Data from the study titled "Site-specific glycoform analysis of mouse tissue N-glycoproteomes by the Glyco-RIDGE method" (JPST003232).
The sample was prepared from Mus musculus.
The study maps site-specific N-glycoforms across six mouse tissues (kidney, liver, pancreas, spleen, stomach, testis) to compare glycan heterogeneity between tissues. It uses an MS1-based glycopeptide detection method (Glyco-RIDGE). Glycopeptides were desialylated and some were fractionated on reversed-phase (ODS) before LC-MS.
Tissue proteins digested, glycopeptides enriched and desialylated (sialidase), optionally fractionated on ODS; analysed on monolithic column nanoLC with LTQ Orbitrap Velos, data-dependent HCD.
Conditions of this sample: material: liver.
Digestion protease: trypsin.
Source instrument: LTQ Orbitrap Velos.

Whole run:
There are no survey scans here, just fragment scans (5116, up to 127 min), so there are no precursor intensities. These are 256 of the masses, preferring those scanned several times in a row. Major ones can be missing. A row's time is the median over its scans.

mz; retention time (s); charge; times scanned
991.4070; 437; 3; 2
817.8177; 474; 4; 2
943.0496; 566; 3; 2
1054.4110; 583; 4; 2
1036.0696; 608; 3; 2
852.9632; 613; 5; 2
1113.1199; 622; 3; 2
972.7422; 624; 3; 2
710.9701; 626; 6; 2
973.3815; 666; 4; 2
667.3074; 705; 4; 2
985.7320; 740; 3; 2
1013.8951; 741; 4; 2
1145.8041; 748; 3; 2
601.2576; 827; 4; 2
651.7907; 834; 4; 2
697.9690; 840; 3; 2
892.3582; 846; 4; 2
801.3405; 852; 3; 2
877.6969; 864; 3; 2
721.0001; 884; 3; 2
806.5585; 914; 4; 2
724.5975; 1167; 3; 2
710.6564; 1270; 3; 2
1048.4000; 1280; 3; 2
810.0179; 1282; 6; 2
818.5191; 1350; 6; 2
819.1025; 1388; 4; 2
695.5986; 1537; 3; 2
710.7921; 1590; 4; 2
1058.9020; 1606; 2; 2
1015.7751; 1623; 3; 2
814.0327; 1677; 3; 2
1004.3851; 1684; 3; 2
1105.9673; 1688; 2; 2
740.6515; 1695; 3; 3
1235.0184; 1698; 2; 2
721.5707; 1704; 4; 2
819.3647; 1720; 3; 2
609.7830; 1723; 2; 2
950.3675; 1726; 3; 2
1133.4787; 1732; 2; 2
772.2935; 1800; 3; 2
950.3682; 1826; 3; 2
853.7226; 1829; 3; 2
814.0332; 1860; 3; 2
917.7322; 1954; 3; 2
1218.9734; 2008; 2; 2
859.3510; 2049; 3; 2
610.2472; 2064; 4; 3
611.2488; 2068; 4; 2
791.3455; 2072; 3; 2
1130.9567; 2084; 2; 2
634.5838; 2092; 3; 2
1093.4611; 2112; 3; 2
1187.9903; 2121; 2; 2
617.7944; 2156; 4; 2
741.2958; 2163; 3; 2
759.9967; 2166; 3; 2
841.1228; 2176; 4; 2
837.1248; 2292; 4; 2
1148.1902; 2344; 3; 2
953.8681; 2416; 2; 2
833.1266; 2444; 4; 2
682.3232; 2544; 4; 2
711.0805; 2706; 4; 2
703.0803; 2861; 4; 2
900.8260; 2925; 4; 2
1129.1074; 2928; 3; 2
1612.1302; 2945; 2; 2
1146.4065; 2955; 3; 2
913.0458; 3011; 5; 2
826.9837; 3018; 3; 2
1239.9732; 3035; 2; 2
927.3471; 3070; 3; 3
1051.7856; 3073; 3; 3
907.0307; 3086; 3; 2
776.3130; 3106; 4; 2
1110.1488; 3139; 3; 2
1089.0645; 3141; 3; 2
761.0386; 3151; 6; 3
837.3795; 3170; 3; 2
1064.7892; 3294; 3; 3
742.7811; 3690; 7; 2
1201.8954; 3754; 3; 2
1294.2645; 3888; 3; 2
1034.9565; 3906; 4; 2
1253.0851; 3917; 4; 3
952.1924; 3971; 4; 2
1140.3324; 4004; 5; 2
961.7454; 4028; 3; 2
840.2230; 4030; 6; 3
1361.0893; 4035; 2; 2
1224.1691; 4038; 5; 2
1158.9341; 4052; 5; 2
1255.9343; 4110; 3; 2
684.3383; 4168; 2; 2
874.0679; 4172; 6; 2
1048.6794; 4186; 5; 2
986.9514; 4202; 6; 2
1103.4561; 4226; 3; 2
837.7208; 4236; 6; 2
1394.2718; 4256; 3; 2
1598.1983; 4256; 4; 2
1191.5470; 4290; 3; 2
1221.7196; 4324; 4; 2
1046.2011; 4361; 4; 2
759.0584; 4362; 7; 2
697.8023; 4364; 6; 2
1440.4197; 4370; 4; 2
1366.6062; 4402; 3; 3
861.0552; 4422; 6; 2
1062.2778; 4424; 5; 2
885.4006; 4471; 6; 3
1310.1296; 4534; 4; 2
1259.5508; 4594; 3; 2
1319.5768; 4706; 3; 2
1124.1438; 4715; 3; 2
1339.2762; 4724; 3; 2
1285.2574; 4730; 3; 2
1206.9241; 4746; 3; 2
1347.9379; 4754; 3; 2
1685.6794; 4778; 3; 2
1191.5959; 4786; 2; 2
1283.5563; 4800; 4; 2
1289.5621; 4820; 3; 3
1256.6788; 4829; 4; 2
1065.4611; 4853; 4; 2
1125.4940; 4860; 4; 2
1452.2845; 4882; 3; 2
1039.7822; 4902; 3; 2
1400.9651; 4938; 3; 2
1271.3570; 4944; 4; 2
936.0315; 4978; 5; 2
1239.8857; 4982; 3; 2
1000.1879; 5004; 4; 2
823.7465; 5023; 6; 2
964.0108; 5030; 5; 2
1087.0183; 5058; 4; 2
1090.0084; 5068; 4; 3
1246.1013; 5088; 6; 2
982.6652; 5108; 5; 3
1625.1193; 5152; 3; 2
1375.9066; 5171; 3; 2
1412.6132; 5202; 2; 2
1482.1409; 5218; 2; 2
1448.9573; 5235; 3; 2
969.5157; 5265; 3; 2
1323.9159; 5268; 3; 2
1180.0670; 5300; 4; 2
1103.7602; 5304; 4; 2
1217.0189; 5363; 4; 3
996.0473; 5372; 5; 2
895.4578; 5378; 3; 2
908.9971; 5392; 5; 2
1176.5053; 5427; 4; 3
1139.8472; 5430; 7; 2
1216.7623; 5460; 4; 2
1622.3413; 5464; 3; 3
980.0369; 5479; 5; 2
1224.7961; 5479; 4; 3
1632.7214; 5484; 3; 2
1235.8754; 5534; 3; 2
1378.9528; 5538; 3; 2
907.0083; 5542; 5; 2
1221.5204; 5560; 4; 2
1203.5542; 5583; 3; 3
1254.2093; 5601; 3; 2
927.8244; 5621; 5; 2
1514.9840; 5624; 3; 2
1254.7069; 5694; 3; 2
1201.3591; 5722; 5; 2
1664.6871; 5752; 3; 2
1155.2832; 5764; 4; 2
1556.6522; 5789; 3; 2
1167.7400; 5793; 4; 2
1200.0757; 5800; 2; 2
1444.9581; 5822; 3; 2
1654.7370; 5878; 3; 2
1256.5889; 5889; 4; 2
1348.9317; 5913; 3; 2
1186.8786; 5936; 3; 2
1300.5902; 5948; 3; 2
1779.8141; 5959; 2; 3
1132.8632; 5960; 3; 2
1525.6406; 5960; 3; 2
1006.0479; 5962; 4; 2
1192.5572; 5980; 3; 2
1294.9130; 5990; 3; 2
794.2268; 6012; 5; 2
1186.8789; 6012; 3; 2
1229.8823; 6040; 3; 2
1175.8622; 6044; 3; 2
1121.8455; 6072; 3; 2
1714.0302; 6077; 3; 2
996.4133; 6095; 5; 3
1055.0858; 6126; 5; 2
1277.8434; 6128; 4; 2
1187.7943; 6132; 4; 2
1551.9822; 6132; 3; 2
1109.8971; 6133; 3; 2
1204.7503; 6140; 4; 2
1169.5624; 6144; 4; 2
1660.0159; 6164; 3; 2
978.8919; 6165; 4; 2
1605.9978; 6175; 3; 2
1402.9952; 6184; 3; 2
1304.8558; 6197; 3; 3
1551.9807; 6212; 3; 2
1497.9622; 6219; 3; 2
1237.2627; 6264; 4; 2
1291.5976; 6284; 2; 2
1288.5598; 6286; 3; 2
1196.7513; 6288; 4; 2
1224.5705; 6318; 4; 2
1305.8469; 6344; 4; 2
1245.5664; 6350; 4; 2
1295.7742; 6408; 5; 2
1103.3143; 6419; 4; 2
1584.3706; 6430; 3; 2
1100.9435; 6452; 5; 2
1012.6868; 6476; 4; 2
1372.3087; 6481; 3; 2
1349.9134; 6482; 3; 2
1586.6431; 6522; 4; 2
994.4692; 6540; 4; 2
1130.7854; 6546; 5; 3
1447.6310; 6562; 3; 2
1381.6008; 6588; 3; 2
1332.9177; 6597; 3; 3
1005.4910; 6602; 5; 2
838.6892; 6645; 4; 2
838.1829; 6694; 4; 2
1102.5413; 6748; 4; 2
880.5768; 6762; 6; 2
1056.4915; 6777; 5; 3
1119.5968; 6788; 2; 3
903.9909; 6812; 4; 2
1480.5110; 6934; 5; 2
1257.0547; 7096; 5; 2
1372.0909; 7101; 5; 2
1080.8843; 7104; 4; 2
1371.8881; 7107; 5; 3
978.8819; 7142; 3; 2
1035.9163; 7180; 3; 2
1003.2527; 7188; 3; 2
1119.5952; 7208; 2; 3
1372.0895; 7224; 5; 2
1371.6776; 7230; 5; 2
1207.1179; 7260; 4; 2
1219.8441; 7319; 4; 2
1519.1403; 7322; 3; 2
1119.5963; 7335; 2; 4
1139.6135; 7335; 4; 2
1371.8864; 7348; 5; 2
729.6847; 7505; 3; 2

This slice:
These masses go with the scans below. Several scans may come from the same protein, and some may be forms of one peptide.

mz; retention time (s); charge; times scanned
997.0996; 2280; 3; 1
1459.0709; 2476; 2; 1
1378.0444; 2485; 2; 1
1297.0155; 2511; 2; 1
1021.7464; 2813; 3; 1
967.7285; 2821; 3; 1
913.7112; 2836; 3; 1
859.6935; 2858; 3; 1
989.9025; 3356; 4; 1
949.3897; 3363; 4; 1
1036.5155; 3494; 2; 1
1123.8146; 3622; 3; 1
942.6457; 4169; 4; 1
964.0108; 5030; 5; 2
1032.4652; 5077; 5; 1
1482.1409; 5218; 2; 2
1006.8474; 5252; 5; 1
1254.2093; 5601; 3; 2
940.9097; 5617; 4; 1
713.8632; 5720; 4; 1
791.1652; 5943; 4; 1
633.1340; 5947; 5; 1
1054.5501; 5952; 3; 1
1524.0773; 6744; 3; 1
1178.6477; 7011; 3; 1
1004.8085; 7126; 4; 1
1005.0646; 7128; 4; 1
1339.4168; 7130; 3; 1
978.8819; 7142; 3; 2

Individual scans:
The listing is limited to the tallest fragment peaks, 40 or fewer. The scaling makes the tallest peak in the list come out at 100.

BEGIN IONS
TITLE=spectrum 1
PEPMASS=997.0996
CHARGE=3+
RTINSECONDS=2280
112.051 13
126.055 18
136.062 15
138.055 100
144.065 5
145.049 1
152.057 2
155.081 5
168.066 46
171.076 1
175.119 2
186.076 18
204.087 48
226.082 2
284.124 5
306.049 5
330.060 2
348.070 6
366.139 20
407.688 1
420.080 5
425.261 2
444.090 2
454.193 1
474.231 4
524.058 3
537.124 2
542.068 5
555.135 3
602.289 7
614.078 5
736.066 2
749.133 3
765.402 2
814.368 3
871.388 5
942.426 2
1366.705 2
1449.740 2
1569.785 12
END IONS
Best hit: VVN(HexNAc4Hex5)STTGPGEHLR
Conf.: 90%
From: Thrombospondin-1 (Thbs1, P35441)
What each peak is: {"138.06": "ox HexNAc fragment", "144.07": "ox HexNAc fragment", "155.08": "GP internal", "168.07": "ox HexNAc-2H2O", "175.12": "y_1", "186.08": "ox HexNAc-H2O", "204.09": "ox HexNAc", "284.12": "PGE internal", "366.14": "ox HexHexNAc", "425.26": "y_3", "765.40": "y_7", "1366.71": "Y0", "1569.79": "Y1"}

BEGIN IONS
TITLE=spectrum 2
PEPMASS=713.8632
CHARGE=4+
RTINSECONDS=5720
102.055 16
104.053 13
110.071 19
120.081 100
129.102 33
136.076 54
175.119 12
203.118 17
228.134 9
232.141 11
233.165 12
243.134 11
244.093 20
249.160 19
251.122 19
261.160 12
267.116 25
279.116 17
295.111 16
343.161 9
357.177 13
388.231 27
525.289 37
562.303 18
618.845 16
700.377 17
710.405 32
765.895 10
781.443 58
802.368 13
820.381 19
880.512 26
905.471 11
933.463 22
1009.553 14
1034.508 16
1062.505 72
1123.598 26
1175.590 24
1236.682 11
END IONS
Best hit: DGTTRTTSLELFMYLNEVAGKHGVGR
Conf.: 99%
From: Argininosuccinate synthase (Ass1, P16460)
What each peak is: {"102.06": "immonium E", "104.05": "immonium M", "110.07": "immonium H", "120.08": "immonium F", "136.08": "immonium Y", "175.12": "y_1", "228.13": "LN internal", "232.14": "y_2", "233.17": "LF-28 internal", "243.13": "LE internal", "244.09": "NE internal", "251.12": "FM-28 internal", "261.16": "LF internal", "267.12": "MY-28 internal", "279.12": "FM internal", "295.11": "MY internal", "343.16": "NEV internal", "357.18": "LNE internal", "388.23": "y_4", "525.29": "y_5", "562.30": "y_11^2+", "618.85": "y_12^2+", "700.38": "y_13^2+", "710.41": "y_7", "765.90": "y_14^2+", "781.44": "y_8", "802.37": "b_8-18", "820.38": "b_8", "880.51": "y_9", "905.47": "a_9", "933.46": "b_9", "1009.55": "y_10", "1034.51": "a_10", "1062.51": "b_10", "1123.60": "y_11", "1175.59": "b_11", "1236.68": "y_12"}

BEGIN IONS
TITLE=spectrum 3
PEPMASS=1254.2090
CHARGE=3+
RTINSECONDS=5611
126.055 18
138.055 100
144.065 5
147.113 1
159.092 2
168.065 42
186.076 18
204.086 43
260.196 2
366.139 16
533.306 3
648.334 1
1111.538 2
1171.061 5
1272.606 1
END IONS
Best hit: MGDREALGN(HexNAc4Hex5)ASQLFDSWLK
Conf.: 90%
From: Glutamyl aminopeptidase (Enpep, P16406)
What each peak is: {"138.06": "ox HexNAc fragment", "144.07": "ox HexNAc fragment", "147.11": "y_1", "159.09": "immonium W", "168.07": "ox HexNAc-2H2O", "186.08": "ox HexNAc-H2O", "204.09": "ox HexNAc", "260.20": "y_2", "366.14": "ox HexHexNAc", "533.31": "y_4", "648.33": "y_5", "1171.06": "Y1^2+", "1272.61": "Y2^2+"}

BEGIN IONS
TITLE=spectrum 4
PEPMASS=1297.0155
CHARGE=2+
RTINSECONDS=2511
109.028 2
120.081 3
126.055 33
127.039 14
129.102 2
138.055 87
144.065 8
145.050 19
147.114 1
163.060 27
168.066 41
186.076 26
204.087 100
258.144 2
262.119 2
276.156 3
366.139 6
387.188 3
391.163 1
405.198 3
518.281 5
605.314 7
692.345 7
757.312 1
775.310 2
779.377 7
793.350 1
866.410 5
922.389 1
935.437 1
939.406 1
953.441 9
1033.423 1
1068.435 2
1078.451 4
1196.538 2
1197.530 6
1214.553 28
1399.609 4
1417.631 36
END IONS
Best hit: FN(HexNAc2Hex6)SSSSSLEEK
Conf.: 90%
From: Nucleotide exchange factor SIL1 (Sil1, Q9EPK6)
What each peak is: {"120.08": "immonium F", "129.10": "y_1-18", "138.06": "ox HexNAc fragment", "144.07": "ox HexNAc fragment", "147.11": "y_1", "168.07": "ox HexNAc-2H2O", "186.08": "ox HexNAc-H2O", "204.09": "ox HexNAc", "258.14": "y_2-18", "262.12": "b_2", "276.16": "y_2", "366.14": "ox HexHexNAc", "387.19": "y_3-18", "405.20": "y_3", "518.28": "y_4", "605.31": "y_5", "692.35": "y_6", "779.38": "y_7", "866.41": "y_8", "922.39": "b_9-17", "935.44": "y_9-18", "939.41": "b_9", "953.44": "y_9", "1214.55": "Y0", "1417.63": "Y1"}

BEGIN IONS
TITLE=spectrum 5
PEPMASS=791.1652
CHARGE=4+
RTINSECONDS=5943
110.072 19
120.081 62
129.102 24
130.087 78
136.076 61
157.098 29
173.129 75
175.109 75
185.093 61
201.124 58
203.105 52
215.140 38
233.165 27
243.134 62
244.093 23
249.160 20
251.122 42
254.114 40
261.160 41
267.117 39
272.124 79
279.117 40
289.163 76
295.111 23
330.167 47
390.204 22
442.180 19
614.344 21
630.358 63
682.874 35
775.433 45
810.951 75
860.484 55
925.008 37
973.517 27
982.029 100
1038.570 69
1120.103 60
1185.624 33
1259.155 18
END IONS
Best hit: TTSLELFMYLNEVAGKHGVGRIDIVENR
Conf.: 99%
From: Argininosuccinate synthase (Ass1, P16460)
What each peak is: {"110.07": "immonium H", "120.08": "immonium F", "129.10": "GV-28 internal", "136.08": "immonium Y", "157.10": "GV internal", "173.13": "SL-28 internal", "175.11": "a_2", "185.09": "b_2-18", "201.12": "SL internal", "203.11": "b_2", "215.14": "LE-28 internal", "233.17": "LF-28 internal", "243.13": "LE internal", "244.09": "NE internal", "251.12": "FM-28 internal", "261.16": "LF internal", "267.12": "MY-28 internal", "272.12": "b_3-18", "279.12": "FM internal", "289.16": "y_2", "295.11": "MY internal", "330.17": "SLE internal", "390.20": "ELF internal", "442.18": "FMY internal", "614.34": "y_11^2+", "630.36": "y_5", "682.87": "y_12^2+", "775.43": "y_14^2+", "810.95": "y_15^2+", "860.48": "y_16^2+", "925.01": "y_17^2+", "973.52": "y_18-17^2+", "982.03": "y_18^2+", "1038.57": "y_19^2+", "1120.10": "y_20^2+", "1185.62": "y_21^2+", "1259.16": "y_22^2+"}

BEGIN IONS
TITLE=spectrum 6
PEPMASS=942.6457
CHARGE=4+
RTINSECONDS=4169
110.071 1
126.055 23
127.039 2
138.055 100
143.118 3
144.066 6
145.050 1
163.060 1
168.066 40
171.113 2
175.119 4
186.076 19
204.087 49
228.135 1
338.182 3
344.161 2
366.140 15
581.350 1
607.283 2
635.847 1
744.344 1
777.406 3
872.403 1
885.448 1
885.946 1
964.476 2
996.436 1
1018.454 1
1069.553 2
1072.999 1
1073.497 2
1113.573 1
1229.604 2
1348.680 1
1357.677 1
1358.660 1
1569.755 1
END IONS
Best hit: unknown

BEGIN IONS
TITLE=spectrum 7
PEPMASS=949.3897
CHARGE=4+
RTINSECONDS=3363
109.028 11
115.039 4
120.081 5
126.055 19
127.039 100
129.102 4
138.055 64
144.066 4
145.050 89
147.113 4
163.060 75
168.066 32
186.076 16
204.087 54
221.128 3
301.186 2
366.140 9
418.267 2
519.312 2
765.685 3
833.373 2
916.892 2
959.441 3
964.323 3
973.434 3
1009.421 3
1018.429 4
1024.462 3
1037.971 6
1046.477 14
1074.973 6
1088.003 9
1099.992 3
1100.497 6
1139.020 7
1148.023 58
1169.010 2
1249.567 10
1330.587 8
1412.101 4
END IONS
Best hit: FTEC(cam)C(cam)HEERPLN(HexNAc2Hex8)TSALK
Conf.: 90%
From: Torsin-1B (Tor1b, Q9ER41)
What each peak is: {"120.08": "immonium F", "129.10": "y_1-18", "138.06": "ox HexNAc fragment", "144.07": "ox HexNAc fragment", "147.11": "y_1", "168.07": "ox HexNAc-2H2O", "186.08": "ox HexNAc-H2O", "204.09": "ox HexNAc", "221.13": "a_2", "366.14": "ox HexHexNAc", "418.27": "y_4", "519.31": "y_5", "765.69": "Y1^3+", "833.37": "Y2^3+", "916.89": "b_15^2+", "964.32": "b_7", "973.43": "b_16^2+", "1046.48": "Y0^2+", "1148.02": "Y1^2+", "1249.57": "Y2^2+", "1330.59": "Y3^2+"}

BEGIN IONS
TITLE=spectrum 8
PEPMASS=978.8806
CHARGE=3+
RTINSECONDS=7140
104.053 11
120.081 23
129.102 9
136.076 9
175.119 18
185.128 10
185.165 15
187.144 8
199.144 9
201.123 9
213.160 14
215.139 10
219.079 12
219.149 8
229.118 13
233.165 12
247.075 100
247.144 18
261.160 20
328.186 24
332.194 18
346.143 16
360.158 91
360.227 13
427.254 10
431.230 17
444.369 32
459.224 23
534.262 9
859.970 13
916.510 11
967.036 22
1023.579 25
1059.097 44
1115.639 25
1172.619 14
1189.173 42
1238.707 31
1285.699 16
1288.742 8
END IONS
Best hit: MDLVVFLALTLSCLILLSLWRQSSGR
Conf.: 90%
From: Cytochrome P450 2C29 (Cyp2c29, Q64458)
What each peak is: {"104.05": "immonium M", "120.08": "immonium F", "175.12": "y_1", "185.13": "LA internal", "185.17": "LV-28 internal", "187.14": "LT-28 internal", "199.14": "VV internal", "201.12": "LS internal", "213.16": "LV internal", "215.14": "LT internal", "219.08": "a_2", "219.15": "VF-28 internal", "229.12": "DL internal", "233.17": "FL-28 internal", "247.08": "b_2", "247.14": "VF internal", "261.16": "FL internal", "328.19": "DLV internal", "332.19": "FLA internal", "360.16": "b_3", "360.23": "VFL internal", "427.25": "DLVV internal", "431.23": "a_4", "459.22": "b_4", "534.26": "y_5", "859.97": "y_15^2+", "916.51": "y_16^2+", "967.04": "y_17^2+", "1023.58": "y_18^2+", "1059.10": "y_19^2+", "1115.64": "y_20^2+", "1172.62": "y_10-17", "1189.17": "y_21^2+", "1238.71": "y_22^2+"}

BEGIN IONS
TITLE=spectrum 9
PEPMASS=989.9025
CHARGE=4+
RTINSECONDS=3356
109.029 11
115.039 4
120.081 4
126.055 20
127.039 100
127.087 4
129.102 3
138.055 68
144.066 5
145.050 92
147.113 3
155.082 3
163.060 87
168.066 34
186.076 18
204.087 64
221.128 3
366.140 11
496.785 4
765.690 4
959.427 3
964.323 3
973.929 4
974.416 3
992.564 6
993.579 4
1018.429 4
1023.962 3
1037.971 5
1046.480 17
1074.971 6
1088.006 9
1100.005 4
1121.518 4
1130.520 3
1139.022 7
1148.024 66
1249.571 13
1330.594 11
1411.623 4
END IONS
Best hit: unidentified

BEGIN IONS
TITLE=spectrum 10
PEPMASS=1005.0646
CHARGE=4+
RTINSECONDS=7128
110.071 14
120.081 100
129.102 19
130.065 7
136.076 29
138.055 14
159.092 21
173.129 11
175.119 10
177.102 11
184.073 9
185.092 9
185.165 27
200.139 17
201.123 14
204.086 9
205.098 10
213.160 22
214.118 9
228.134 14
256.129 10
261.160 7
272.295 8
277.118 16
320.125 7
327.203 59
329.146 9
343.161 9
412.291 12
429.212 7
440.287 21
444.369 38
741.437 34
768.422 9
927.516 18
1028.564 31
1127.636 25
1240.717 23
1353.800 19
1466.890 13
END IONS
Best hit: IVNIVNDIFGAGFDTVTTAITWSILLLVTWPNVQRK via the M+2 peak
Conf.: 90%
From: Cytochrome P450 1A2 (Cyp1a2, P00186)
What each peak is: {"120.08": "immonium F", "129.10": "y_1-18", "159.09": "immonium W", "173.13": "TV-28 internal", "177.10": "FG-28 internal", "185.17": "a_2", "200.14": "NI-28 internal", "201.12": "TV internal", "205.10": "FG internal", "213.16": "b_2", "214.12": "VN internal", "228.13": "NI internal", "261.16": "IF internal", "320.13": "GFD internal", "327.20": "b_3", "329.15": "VND internal", "343.16": "NDI internal", "412.29": "a_4", "440.29": "b_4", "741.44": "y_6", "768.42": "b_7", "927.52": "y_7", "1127.64": "y_9", "1240.72": "y_10", "1353.80": "y_11", "1466.89": "y_12"}

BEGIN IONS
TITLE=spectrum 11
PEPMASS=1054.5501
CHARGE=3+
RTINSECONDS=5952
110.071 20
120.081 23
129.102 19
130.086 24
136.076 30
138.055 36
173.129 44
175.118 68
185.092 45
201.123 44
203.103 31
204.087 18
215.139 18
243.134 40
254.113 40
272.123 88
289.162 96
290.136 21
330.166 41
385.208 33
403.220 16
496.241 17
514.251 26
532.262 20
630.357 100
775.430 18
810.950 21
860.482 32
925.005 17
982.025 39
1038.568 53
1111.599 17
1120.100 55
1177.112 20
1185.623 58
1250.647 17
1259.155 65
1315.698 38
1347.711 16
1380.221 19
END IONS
The same neutral mass as scan 5, at another charge and at about the same time. Recurring here: that scan's y_15^2+, y_16^2+, y_17^2+, y_18^2+, y_19^2+, y_20^2+, y_21^2+ and y_22^2+.
Best hit: TTSLELFMYLNEVAGKHGVGRIDIVENR
Conf.: 99%
From: Argininosuccinate synthase (Ass1, P16460)
What each peak is: {"110.07": "immonium H", "120.08": "immonium F", "136.08": "immonium Y", "173.13": "SL-28 internal", "175.12": "y_1", "185.09": "b_2-18", "201.12": "SL internal", "203.10": "b_2", "215.14": "LE-28 internal", "243.13": "LE internal", "272.12": "b_3-18", "289.16": "y_2", "290.14": "b_3", "330.17": "SLE internal", "385.21": "b_4-18", "403.22": "b_4", "514.25": "b_5-18", "532.26": "b_5", "630.36": "y_5", "775.43": "y_14^2+", "810.95": "y_15^2+", "860.48": "y_16^2+", "925.01": "y_17^2+", "982.03": "y_18^2+", "1038.57": "y_19^2+", "1120.10": "y_20^2+", "1177.11": "y_21-17^2+", "1185.62": "y_21^2+", "1250.65": "y_22-17^2+", "1259.16": "y_22^2+", "1315.70": "y_23^2+", "1347.71": "y_12-17", "1380.22": "y_24^2+"}

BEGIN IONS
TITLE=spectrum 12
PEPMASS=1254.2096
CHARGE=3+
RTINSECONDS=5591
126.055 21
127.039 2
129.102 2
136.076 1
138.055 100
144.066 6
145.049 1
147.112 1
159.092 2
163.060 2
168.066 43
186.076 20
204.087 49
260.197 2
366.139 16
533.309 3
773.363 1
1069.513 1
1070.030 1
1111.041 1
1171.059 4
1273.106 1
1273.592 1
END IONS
Best hit: MGDREALGN(HexNAc4Hex5)ASQLFDSWLK
Conf.: 90%
From: Glutamyl aminopeptidase (Enpep, P16406)
What each peak is: {"129.10": "y_1-18", "138.06": "ox HexNAc fragment", "144.07": "ox HexNAc fragment", "147.11": "y_1", "159.09": "immonium W", "168.07": "ox HexNAc-2H2O", "186.08": "ox HexNAc-H2O", "204.09": "ox HexNAc", "260.20": "y_2", "366.14": "ox HexHexNAc", "533.31": "y_4", "773.36": "b_7", "1069.51": "Y0^2+", "1171.06": "Y1^2+"}

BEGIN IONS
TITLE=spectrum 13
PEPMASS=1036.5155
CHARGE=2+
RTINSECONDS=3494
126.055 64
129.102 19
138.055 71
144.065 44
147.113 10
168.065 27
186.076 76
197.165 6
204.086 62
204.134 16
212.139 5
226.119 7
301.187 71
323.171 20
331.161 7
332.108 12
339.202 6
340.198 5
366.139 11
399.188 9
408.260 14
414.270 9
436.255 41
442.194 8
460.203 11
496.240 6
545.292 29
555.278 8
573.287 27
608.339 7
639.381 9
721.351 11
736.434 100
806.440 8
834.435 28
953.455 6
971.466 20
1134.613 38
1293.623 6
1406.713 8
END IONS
Best hit: unknown

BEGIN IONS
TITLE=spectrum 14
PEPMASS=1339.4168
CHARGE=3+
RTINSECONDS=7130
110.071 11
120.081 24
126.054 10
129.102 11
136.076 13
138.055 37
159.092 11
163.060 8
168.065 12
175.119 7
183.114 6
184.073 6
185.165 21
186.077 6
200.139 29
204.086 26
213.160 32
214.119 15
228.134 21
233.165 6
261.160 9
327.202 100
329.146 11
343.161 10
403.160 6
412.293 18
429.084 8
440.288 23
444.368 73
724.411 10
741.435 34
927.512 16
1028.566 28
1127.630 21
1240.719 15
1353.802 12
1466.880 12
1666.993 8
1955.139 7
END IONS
Best hit: IVNIVNDIFGAGFDTVTTAITWSILLLVTWPNVQRK via the M+1 peak
Conf.: 85%
Other candidates: IVNIVN(deam)DIFGAGFDTVTTAITWSILLLVTWPNVQRK (5%)
From: Cytochrome P450 1A2 (Cyp1a2, P00186)
What each peak is for the first candidate: {"120.08": "immonium F", "129.10": "y_1-18", "159.09": "immonium W", "185.17": "a_2", "200.14": "NI-28 internal", "213.16": "b_2", "214.12": "VN internal", "228.13": "NI internal", "233.17": "IF-28 internal", "261.16": "IF internal", "327.20": "b_3", "329.15": "VND internal", "343.16": "NDI internal", "412.29": "a_4", "440.29": "b_4", "724.41": "y_6-17", "741.44": "y_6", "927.51": "y_7", "1028.57": "b_9", "1127.63": "y_9", "1240.72": "y_10", "1353.80": "y_11", "1466.88": "y_12", "1666.99": "y_14"}

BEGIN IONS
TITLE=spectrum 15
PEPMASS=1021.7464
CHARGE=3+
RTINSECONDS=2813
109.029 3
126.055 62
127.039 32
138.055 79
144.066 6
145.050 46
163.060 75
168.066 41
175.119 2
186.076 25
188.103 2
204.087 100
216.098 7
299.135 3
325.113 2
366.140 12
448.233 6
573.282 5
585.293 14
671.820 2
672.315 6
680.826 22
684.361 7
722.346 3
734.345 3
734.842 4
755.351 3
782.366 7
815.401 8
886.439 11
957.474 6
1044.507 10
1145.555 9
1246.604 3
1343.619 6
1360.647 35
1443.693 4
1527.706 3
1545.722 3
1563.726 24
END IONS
Best hit: N(HexNAc2Hex8)TTSAAMVHC(cam)LR
Conf.: 90%
From: Carboxylesterase 1E (Ces1e, Q64176)
What each peak is: {"138.06": "ox HexNAc fragment", "144.07": "ox HexNAc fragment", "168.07": "ox HexNAc-2H2O", "175.12": "y_1", "186.08": "ox HexNAc-H2O", "188.10": "a_2", "204.09": "ox HexNAc", "216.10": "b_2", "299.14": "b_3-18", "366.14": "ox HexHexNAc", "448.23": "y_3", "573.28": "y_10^2+", "585.29": "y_4", "680.83": "Y0^2+", "684.36": "y_5", "782.37": "Y1^2+", "815.40": "y_6", "886.44": "y_7", "957.47": "y_8", "1044.51": "y_9", "1145.56": "y_10", "1246.60": "y_11", "1360.65": "Y0", "1563.73": "Y1"}

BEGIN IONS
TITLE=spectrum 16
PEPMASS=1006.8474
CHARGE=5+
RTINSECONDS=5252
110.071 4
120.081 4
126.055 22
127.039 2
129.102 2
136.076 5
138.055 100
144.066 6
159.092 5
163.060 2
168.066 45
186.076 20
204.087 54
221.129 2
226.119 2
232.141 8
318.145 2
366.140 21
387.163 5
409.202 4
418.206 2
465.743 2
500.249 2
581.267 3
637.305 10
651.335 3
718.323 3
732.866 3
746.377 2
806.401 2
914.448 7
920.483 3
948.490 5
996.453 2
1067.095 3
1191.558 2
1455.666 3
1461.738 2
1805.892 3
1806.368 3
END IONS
Best hit: no reliable match

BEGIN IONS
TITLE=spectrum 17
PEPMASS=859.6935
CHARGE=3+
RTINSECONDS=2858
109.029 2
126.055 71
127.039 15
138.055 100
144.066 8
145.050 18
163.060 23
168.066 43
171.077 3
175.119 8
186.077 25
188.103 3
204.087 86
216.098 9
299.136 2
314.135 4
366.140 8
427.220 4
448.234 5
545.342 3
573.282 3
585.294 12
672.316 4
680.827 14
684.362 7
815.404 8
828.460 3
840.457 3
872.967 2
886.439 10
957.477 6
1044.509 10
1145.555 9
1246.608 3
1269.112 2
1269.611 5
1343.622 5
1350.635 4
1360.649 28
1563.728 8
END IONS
Best hit: N(HexNAc2Hex5)TTSAAMVHC(cam)LR
Conf.: 90%
From: Carboxylesterase 1E (Ces1e, Q64176)
What each peak is: {"138.06": "ox HexNAc fragment", "144.07": "ox HexNAc fragment", "168.07": "ox HexNAc-2H2O", "175.12": "y_1", "186.08": "ox HexNAc-H2O", "188.10": "a_2", "204.09": "ox HexNAc", "216.10": "b_2", "299.14": "b_3-18", "366.14": "ox HexHexNAc", "448.23": "y_3", "573.28": "y_10^2+", "585.29": "y_4", "680.83": "Y0^2+", "684.36": "y_5", "815.40": "y_6", "886.44": "y_7", "957.48": "y_8", "1044.51": "y_9", "1145.56": "y_10", "1246.61": "y_11", "1360.65": "Y0", "1563.73": "Y1"}

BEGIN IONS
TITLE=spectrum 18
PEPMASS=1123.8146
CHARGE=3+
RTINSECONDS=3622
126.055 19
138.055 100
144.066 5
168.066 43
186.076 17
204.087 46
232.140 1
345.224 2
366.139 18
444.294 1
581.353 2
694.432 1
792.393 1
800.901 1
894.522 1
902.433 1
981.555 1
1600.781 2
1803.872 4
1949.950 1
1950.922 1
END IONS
Best hit: SSTEN(HexNAc4Hex5Fuc1)TSAELHVLGR
Conf.: 90%
From: C-type lectin domain family 4 member F (Clec4f, P70194)
What each peak is: {"138.06": "ox HexNAc fragment", "144.07": "ox HexNAc fragment", "168.07": "ox HexNAc-2H2O", "186.08": "ox HexNAc-H2O", "204.09": "ox HexNAc", "232.14": "y_2", "345.22": "y_3", "366.14": "ox HexHexNAc", "444.29": "y_4", "581.35": "y_5", "694.43": "y_6", "800.90": "Y0^2+", "894.52": "y_8", "902.43": "Y1^2+", "981.56": "y_9", "1600.78": "Y0", "1803.87": "Y1", "1949.95": "Y1+Fuc"}

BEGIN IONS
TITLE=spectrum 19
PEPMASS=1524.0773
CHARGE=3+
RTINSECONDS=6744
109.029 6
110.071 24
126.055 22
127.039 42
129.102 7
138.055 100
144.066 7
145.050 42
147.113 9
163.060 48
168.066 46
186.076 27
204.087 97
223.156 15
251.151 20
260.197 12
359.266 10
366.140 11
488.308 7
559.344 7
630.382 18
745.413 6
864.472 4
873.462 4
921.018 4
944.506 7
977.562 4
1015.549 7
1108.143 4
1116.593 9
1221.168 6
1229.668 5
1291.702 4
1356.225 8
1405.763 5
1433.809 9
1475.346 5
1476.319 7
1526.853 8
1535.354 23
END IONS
Best hit: HLN(HexNAc2Hex8)SSLPRPQPAILLLTAAQDAAEVLK via the M+1 peak
Conf.: 90%
From: Torsin-1A-interacting protein 1 (Tor1aip1, Q921T2)
What each peak is: {"110.07": "immonium H", "129.10": "y_1-18", "138.06": "ox HexNAc fragment", "144.07": "ox HexNAc fragment", "147.11": "y_1", "168.07": "ox HexNAc-2H2O", "186.08": "ox HexNAc-H2O", "204.09": "ox HexNAc", "223.16": "a_2", "251.15": "b_2", "260.20": "y_2", "359.27": "y_3", "366.14": "ox HexHexNAc", "488.31": "y_4", "559.34": "y_5", "630.38": "y_6", "745.41": "y_7", "873.46": "y_8", "944.51": "y_9", "1015.55": "y_10", "1108.14": "y_21^2+", "1116.59": "y_11", "1229.67": "y_12", "1433.81": "Y0^2+", "1535.35": "Y1^2+"}

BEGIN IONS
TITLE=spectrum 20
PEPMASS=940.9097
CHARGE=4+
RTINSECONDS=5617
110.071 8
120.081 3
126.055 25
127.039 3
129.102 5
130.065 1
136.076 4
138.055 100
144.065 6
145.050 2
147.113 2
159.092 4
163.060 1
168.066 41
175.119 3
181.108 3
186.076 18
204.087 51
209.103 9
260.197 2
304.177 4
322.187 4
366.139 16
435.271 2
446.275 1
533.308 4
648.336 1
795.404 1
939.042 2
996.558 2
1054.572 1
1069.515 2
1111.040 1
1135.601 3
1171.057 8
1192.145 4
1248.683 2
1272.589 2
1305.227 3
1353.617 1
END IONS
Best hit: MGDREALGN(HexNAc4Hex5)ASQLFDSWLK
Conf.: 90%
From: Glutamyl aminopeptidase (Enpep, P16406)
What each peak is: {"120.08": "immonium F", "129.10": "y_1-18", "138.06": "ox HexNAc fragment", "144.07": "ox HexNAc fragment", "147.11": "y_1", "159.09": "immonium W", "168.07": "ox HexNAc-2H2O", "186.08": "ox HexNAc-H2O", "204.09": "ox HexNAc", "260.20": "y_2", "366.14": "ox HexHexNAc", "446.28": "y_3", "533.31": "y_4", "648.34": "y_5", "795.40": "y_6", "1069.52": "Y0^2+", "1171.06": "Y1^2+", "1272.59": "Y2^2+", "1353.62": "Y3^2+"}

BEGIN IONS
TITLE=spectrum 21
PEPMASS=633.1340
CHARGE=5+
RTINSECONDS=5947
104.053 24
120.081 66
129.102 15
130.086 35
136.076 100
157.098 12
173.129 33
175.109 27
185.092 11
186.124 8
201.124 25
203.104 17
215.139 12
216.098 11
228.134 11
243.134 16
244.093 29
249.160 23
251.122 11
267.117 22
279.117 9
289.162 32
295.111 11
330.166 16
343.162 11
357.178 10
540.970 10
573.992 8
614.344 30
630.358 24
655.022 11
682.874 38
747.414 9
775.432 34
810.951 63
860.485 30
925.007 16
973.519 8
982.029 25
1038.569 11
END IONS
Same neutral mass as scan 5, in a different charge state and at about the same time. Shared peaks include that scan's y_11^2+, y_12^2+, y_14^2+, y_15^2+, y_16^2+, y_17^2+, y_18^2+ and y_19^2+.
Best hit: TTSLELFMYLNEVAGKHGVGRIDIVENR
Conf.: 90%
From: Argininosuccinate synthase (Ass1, P16460)
What each peak is: {"104.05": "immonium M", "120.08": "immonium F", "129.10": "GV-28 internal", "136.08": "immonium Y", "157.10": "GV internal", "173.13": "SL-28 internal", "175.11": "a_2", "185.09": "b_2-18", "186.12": "GK internal", "201.12": "SL internal", "203.10": "b_2", "215.14": "LE-28 internal", "216.10": "NE-28 internal", "228.13": "LN internal", "243.13": "LE internal", "244.09": "NE internal", "251.12": "FM-28 internal", "267.12": "MY-28 internal", "279.12": "FM internal", "289.16": "y_2", "295.11": "MY internal", "330.17": "SLE internal", "343.16": "NEV internal", "357.18": "LNE internal", "540.97": "y_15^3+", "573.99": "y_16^3+", "614.34": "y_11^2+", "630.36": "y_5", "655.02": "y_18^3+", "682.87": "y_12^2+", "775.43": "y_14^2+", "810.95": "y_15^2+", "860.49": "y_16^2+", "925.01": "y_17^2+", "973.52": "y_18-17^2+", "982.03": "y_18^2+", "1038.57": "y_19^2+"}

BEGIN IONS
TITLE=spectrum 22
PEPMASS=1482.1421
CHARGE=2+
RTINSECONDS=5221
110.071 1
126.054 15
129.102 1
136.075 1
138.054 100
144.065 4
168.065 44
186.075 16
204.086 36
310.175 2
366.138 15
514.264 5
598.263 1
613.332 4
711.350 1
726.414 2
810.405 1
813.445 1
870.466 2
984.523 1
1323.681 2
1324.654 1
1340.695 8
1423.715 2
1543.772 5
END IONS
Best hit: GWLN(HexNAc4Hex5)GSLVGFYK
Conf.: 90%
From: Glutamyl aminopeptidase (Enpep, P16406)
What each peak is: {"129.10": "y_1-18", "136.08": "immonium Y", "138.05": "ox HexNAc fragment", "144.07": "ox HexNAc fragment", "168.07": "ox HexNAc-2H2O", "186.08": "ox HexNAc-H2O", "204.09": "ox HexNAc", "310.18": "y_2", "366.14": "ox HexHexNAc", "514.26": "y_4", "598.26": "b_6-17", "613.33": "y_5", "711.35": "b_7-17", "726.41": "y_6", "810.41": "b_8-17", "813.45": "y_7", "870.47": "y_8", "984.52": "y_9", "1340.70": "Y0", "1543.77": "Y1"}

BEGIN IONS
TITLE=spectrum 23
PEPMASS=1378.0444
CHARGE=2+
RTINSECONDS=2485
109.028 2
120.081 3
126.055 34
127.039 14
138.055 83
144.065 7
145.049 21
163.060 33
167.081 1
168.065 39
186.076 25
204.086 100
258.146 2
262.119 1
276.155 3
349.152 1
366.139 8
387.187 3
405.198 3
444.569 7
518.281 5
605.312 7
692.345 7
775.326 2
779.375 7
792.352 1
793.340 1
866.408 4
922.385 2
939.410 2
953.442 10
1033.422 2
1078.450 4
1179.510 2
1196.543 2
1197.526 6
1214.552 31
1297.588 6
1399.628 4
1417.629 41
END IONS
Best hit: FN(HexNAc2Hex7)SSSSSLEEK
Conf.: 90%
From: Nucleotide exchange factor SIL1 (Sil1, Q9EPK6)
What each peak is: {"120.08": "immonium F", "138.06": "ox HexNAc fragment", "144.07": "ox HexNAc fragment", "168.07": "ox HexNAc-2H2O", "186.08": "ox HexNAc-H2O", "204.09": "ox HexNAc", "258.15": "y_2-18", "262.12": "b_2", "276.16": "y_2", "349.15": "b_3", "366.14": "ox HexHexNAc", "387.19": "y_3-18", "405.20": "y_3", "518.28": "y_4", "605.31": "y_5", "692.35": "y_6", "779.38": "y_7", "792.35": "b_8-18", "793.34": "b_8-17", "866.41": "y_8", "922.39": "b_9-17", "939.41": "b_9", "953.44": "y_9", "1214.55": "Y0", "1417.63": "Y1"}

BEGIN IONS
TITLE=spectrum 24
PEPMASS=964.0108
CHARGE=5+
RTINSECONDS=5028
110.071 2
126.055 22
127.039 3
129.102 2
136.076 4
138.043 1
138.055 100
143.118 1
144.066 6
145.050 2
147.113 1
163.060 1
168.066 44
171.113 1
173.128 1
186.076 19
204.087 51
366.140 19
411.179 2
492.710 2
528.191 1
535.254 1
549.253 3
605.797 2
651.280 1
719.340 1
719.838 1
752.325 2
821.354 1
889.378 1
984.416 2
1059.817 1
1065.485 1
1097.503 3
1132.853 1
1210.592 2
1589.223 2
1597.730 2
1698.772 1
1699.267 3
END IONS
Best hit: none found

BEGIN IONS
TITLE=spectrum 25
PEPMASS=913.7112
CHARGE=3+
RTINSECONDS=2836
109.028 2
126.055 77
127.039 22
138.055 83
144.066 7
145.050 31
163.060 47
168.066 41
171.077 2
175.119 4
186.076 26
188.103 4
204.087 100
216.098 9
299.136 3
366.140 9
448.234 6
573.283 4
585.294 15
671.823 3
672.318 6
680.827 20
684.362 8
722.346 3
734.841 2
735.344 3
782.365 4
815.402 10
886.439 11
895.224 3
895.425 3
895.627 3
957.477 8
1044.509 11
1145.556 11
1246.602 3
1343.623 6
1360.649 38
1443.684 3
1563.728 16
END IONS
Best hit: N(HexNAc2Hex6)TTSAAMVHC(cam)LR
Conf.: 90%
From: Carboxylesterase 1E (Ces1e, Q64176)
What each peak is: {"138.06": "ox HexNAc fragment", "144.07": "ox HexNAc fragment", "168.07": "ox HexNAc-2H2O", "175.12": "y_1", "186.08": "ox HexNAc-H2O", "188.10": "a_2", "204.09": "ox HexNAc", "216.10": "b_2", "299.14": "b_3-18", "366.14": "ox HexHexNAc", "448.23": "y_3", "573.28": "y_10^2+", "585.29": "y_4", "680.83": "Y0^2+", "684.36": "y_5", "782.37": "Y1^2+", "815.40": "y_6", "886.44": "y_7", "957.48": "y_8", "1044.51": "y_9", "1145.56": "y_10", "1246.60": "y_11", "1360.65": "Y0", "1563.73": "Y1"}

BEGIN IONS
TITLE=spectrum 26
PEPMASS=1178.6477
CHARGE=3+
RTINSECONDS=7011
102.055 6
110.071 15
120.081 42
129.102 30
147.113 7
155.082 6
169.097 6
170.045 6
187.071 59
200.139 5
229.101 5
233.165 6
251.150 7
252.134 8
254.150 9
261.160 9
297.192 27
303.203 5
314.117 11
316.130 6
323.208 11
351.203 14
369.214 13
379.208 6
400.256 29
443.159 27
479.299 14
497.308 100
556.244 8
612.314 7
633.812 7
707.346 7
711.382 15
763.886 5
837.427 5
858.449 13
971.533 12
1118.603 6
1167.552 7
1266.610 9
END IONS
Best hit: C(pyrocam)IGEIPAKWEVFLFLAILLQHLEFSVPPGVK
Conf.: 40%
From: Cytochrome P450 1A2 (Cyp1a2, P00186), if the peptide is right
What each peak is: {"102.06": "immonium E", "110.07": "immonium H", "120.08": "immonium F", "129.10": "y_1-18", "147.11": "y_1", "155.08": "PG internal", "169.10": "PA internal", "187.07": "GE internal", "200.14": "AK internal", "229.10": "a_2", "233.17": "FL-28 internal", "251.15": "HL internal", "252.13": "PPG internal", "254.15": "PGV internal", "261.16": "FL internal", "297.19": "PAK internal", "303.20": "y_3", "314.12": "b_3", "316.13": "WE internal", "351.20": "VPPG internal", "379.21": "LQH internal", "400.26": "y_4", "443.16": "b_4", "497.31": "y_5", "556.24": "b_5", "612.31": "PAKWE internal", "633.81": "b_11^2+", "707.35": "b_12^2+", "711.38": "PAKWEV internal", "763.89": "b_13^2+", "837.43": "b_14^2+", "1167.55": "b_10", "1266.61": "b_11"}

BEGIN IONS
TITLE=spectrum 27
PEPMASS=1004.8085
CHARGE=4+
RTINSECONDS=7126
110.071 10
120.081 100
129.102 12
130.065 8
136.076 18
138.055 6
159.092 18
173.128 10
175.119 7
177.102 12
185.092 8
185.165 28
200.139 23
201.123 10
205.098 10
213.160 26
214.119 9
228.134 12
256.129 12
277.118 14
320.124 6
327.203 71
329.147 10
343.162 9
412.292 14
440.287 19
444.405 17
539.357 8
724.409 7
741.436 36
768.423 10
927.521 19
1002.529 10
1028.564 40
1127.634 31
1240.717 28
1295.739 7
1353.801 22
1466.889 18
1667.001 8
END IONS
Best hit: IVNIVNDIFGAGFDTVTTAITWSILLLVTWPNVQRK via the M+1 peak
Conf.: 90%
From: Cytochrome P450 1A2 (Cyp1a2, P00186)
What each peak is: {"120.08": "immonium F", "129.10": "y_1-18", "159.09": "immonium W", "173.13": "TV-28 internal", "177.10": "FG-28 internal", "185.17": "a_2", "200.14": "NI-28 internal", "201.12": "TV internal", "205.10": "FG internal", "213.16": "b_2", "214.12": "VN internal", "228.13": "NI internal", "320.12": "GFD internal", "327.20": "b_3", "329.15": "VND internal", "343.16": "NDI internal", "412.29": "a_4", "440.29": "b_4", "539.36": "b_5", "724.41": "y_6-17", "741.44": "y_6", "768.42": "b_7", "927.52": "y_7", "1127.63": "y_9", "1240.72": "y_10", "1353.80": "y_11", "1466.89": "y_12", "1667.00": "y_14"}

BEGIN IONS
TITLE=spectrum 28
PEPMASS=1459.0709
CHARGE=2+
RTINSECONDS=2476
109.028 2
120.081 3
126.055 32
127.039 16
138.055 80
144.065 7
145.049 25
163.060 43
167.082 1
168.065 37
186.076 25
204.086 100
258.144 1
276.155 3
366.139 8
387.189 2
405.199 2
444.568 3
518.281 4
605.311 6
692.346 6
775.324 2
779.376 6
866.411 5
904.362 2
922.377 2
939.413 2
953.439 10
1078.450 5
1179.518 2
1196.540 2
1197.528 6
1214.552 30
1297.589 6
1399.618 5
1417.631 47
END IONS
Best hit: FN(HexNAc2Hex8)SSSSSLEEK
Conf.: 90%
From: Nucleotide exchange factor SIL1 (Sil1, Q9EPK6)
What each peak is: {"120.08": "immonium F", "138.06": "ox HexNAc fragment", "144.07": "ox HexNAc fragment", "168.07": "ox HexNAc-2H2O", "186.08": "ox HexNAc-H2O", "204.09": "ox HexNAc", "258.14": "y_2-18", "276.16": "y_2", "366.14": "ox HexHexNAc", "387.19": "y_3-18", "405.20": "y_3", "518.28": "y_4", "605.31": "y_5", "692.35": "y_6", "779.38": "y_7", "866.41": "y_8", "922.38": "b_9-17", "939.41": "b_9", "953.44": "y_9", "1214.55": "Y0", "1417.63": "Y1"}

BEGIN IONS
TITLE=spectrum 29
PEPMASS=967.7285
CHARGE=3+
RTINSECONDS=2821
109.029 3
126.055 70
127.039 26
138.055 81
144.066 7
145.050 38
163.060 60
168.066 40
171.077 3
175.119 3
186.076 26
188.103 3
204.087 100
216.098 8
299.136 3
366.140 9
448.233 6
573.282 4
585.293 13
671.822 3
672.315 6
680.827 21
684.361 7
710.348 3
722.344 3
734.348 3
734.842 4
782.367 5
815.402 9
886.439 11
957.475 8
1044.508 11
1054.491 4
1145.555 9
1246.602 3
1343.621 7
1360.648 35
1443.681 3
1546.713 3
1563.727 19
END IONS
Best hit: N(HexNAc2Hex7)TTSAAMVHC(cam)LR
Conf.: 90%
From: Carboxylesterase 1E (Ces1e, Q64176)
What each peak is: {"138.06": "ox HexNAc fragment", "144.07": "ox HexNAc fragment", "168.07": "ox HexNAc-2H2O", "175.12": "y_1", "186.08": "ox HexNAc-H2O", "188.10": "a_2", "204.09": "ox HexNAc", "216.10": "b_2", "299.14": "b_3-18", "366.14": "ox HexHexNAc", "448.23": "y_3", "573.28": "y_10^2+", "585.29": "y_4", "680.83": "Y0^2+", "684.36": "y_5", "782.37": "Y1^2+", "815.40": "y_6", "886.44": "y_7", "957.48": "y_8", "1044.51": "y_9", "1145.56": "y_10", "1246.60": "y_11", "1360.65": "Y0", "1563.73": "Y1"}

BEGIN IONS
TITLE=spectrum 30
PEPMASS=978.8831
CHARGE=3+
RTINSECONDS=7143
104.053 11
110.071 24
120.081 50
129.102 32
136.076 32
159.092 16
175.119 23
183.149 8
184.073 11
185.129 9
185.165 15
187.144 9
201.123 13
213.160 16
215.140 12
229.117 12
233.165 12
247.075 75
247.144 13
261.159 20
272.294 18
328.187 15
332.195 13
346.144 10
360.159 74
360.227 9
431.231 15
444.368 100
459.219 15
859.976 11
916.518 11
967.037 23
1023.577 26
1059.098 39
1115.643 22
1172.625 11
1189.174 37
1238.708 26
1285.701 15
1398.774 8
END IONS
The same precursor as scan 8 and at about the same time. Shared peaks include that scan's y_15^2+, y_16^2+, y_17^2+, y_18^2+, y_19^2+, y_20^2+, y_21^2+ and y_22^2+.
Best hit: MDLVVFLALTLSCLILLSLWRQSSGR
Conf.: 90%
From: Cytochrome P450 2C29 (Cyp2c29, Q64458)
What each peak is: {"104.05": "immonium M", "120.08": "immonium F", "159.09": "immonium W", "175.12": "y_1", "185.13": "LA internal", "185.17": "LV-28 internal", "187.14": "LT-28 internal", "201.12": "LS internal", "213.16": "LV internal", "215.14": "LT internal", "229.12": "DL internal", "233.17": "FL-28 internal", "247.08": "b_2", "247.14": "VF internal", "261.16": "FL internal", "328.19": "DLV internal", "332.20": "FLA internal", "360.16": "b_3", "360.23": "VFL internal", "859.98": "y_15^2+", "916.52": "y_16^2+", "967.04": "y_17^2+", "1023.58": "y_18^2+", "1059.10": "y_19^2+", "1115.64": "y_20^2+", "1172.63": "y_10-17", "1189.17": "y_21^2+", "1238.71": "y_22^2+", "1398.77": "y_12-17"}

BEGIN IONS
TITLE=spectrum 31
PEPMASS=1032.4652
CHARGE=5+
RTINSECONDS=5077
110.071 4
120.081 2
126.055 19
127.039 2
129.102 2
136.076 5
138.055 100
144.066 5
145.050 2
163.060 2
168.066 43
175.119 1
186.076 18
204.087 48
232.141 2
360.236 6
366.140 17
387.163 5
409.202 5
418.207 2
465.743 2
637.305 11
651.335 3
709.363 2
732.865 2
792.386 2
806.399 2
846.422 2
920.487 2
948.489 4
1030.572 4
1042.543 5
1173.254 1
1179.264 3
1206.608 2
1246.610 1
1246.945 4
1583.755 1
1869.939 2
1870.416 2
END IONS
Best hit: not identified

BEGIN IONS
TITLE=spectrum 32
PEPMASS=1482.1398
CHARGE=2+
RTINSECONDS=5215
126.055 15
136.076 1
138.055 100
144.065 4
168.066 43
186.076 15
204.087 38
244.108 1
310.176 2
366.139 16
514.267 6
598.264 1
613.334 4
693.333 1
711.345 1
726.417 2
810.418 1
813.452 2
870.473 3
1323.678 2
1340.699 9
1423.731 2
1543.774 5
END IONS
Best hit: GWLN(HexNAc4Hex5)GSLVGFYK
Conf.: 90%
From: Glutamyl aminopeptidase (Enpep, P16406)
What each peak is: {"136.08": "immonium Y", "138.06": "ox HexNAc fragment", "144.07": "ox HexNAc fragment", "168.07": "ox HexNAc-2H2O", "186.08": "ox HexNAc-H2O", "204.09": "ox HexNAc", "244.11": "b_2", "310.18": "y_2", "366.14": "ox HexHexNAc", "514.27": "y_4", "598.26": "b_6-17", "613.33": "y_5", "711.35": "b_7-17", "726.42": "y_6", "810.42": "b_8-17", "813.45": "y_7", "870.47": "y_8", "1340.70": "Y0", "1543.77": "Y1"}

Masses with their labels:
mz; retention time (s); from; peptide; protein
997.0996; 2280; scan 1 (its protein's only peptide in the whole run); VVN(HexNAc4Hex5)STTGPGEHLR; Thbs1 (rests on one peptide)
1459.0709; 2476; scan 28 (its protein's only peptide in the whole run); FN(HexNAc2Hex8)SSSSSLEEK; Sil1 (rests on one peptide)
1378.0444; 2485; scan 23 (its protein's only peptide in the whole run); FN(HexNAc2Hex7)SSSSSLEEK; Sil1 (rests on one peptide)
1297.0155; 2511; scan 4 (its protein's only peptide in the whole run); FN(HexNAc2Hex6)SSSSSLEEK; Sil1 (rests on one peptide)
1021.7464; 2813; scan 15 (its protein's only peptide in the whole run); N(HexNAc2Hex8)TTSAAMVHC(cam)LR; Ces1e (rests on one peptide)
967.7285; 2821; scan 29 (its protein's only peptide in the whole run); N(HexNAc2Hex7)TTSAAMVHC(cam)LR; Ces1e (rests on one peptide)
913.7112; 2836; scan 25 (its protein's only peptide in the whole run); N(HexNAc2Hex6)TTSAAMVHC(cam)LR; Ces1e (rests on one peptide)
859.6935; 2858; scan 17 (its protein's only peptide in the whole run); N(HexNAc2Hex5)TTSAAMVHC(cam)LR; Ces1e (rests on one peptide)
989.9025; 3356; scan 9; unassigned; -
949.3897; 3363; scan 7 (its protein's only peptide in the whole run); FTEC(cam)C(cam)HEERPLN(HexNAc2Hex8)TSALK; Tor1b (rests on one peptide)
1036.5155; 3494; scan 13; unassigned; -
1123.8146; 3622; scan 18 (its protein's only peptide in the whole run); SSTEN(HexNAc4Hex5Fuc1)TSAELHVLGR; Clec4f (rests on one peptide)
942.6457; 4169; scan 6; unassigned; -
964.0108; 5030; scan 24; unassigned; -
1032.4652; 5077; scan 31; unassigned; -
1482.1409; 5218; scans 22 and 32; GWLN(HexNAc4Hex5)GSLVGFYK; Enpep
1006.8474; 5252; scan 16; unassigned; -
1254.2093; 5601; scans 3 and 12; MGDREALGN(HexNAc4Hex5)ASQLFDSWLK; Enpep
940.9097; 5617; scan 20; MGDREALGN(HexNAc4Hex5)ASQLFDSWLK; Enpep
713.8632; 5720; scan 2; DGTTRTTSLELFMYLNEVAGKHGVGR; Ass1
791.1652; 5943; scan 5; TTSLELFMYLNEVAGKHGVGRIDIVENR; Ass1
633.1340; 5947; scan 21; TTSLELFMYLNEVAGKHGVGRIDIVENR; Ass1
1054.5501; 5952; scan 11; TTSLELFMYLNEVAGKHGVGRIDIVENR; Ass1
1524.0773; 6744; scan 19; HLN(HexNAc2Hex8)SSLPRPQPAILLLTAAQDAAEVLK via the M+1 peak; Tor1aip1
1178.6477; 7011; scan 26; C(pyrocam)IGEIPAKWEVFLFLAILLQHLEFSVPPGVK (only a guess); Cyp1a2, if the peptide is right
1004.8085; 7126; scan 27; IVNIVNDIFGAGFDTVTTAITWSILLLVTWPNVQRK via the M+1 peak; Cyp1a2
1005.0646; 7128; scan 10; IVNIVNDIFGAGFDTVTTAITWSILLLVTWPNVQRK via the M+2 peak; Cyp1a2
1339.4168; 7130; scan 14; IVNIVNDIFGAGFDTVTTAITWSILLLVTWPNVQRK via the M+1 peak; Cyp1a2
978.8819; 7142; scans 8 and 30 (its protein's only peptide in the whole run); MDLVVFLALTLSCLILLSLWRQSSGR; Cyp2c29 (rests on one peptide)

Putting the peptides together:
- Scans 2, 5, 11 and 21: 2 peptides of Argininosuccinate synthase (Ass1, P16460). These scans cover residues 240-272 of its 412 residues.
- Scans 3, 12, 20, 22 and 32: 2 peptides of Glutamyl aminopeptidase (Enpep, P16406). These scans cover residues 186-197 and 746-764 of its 945 residues.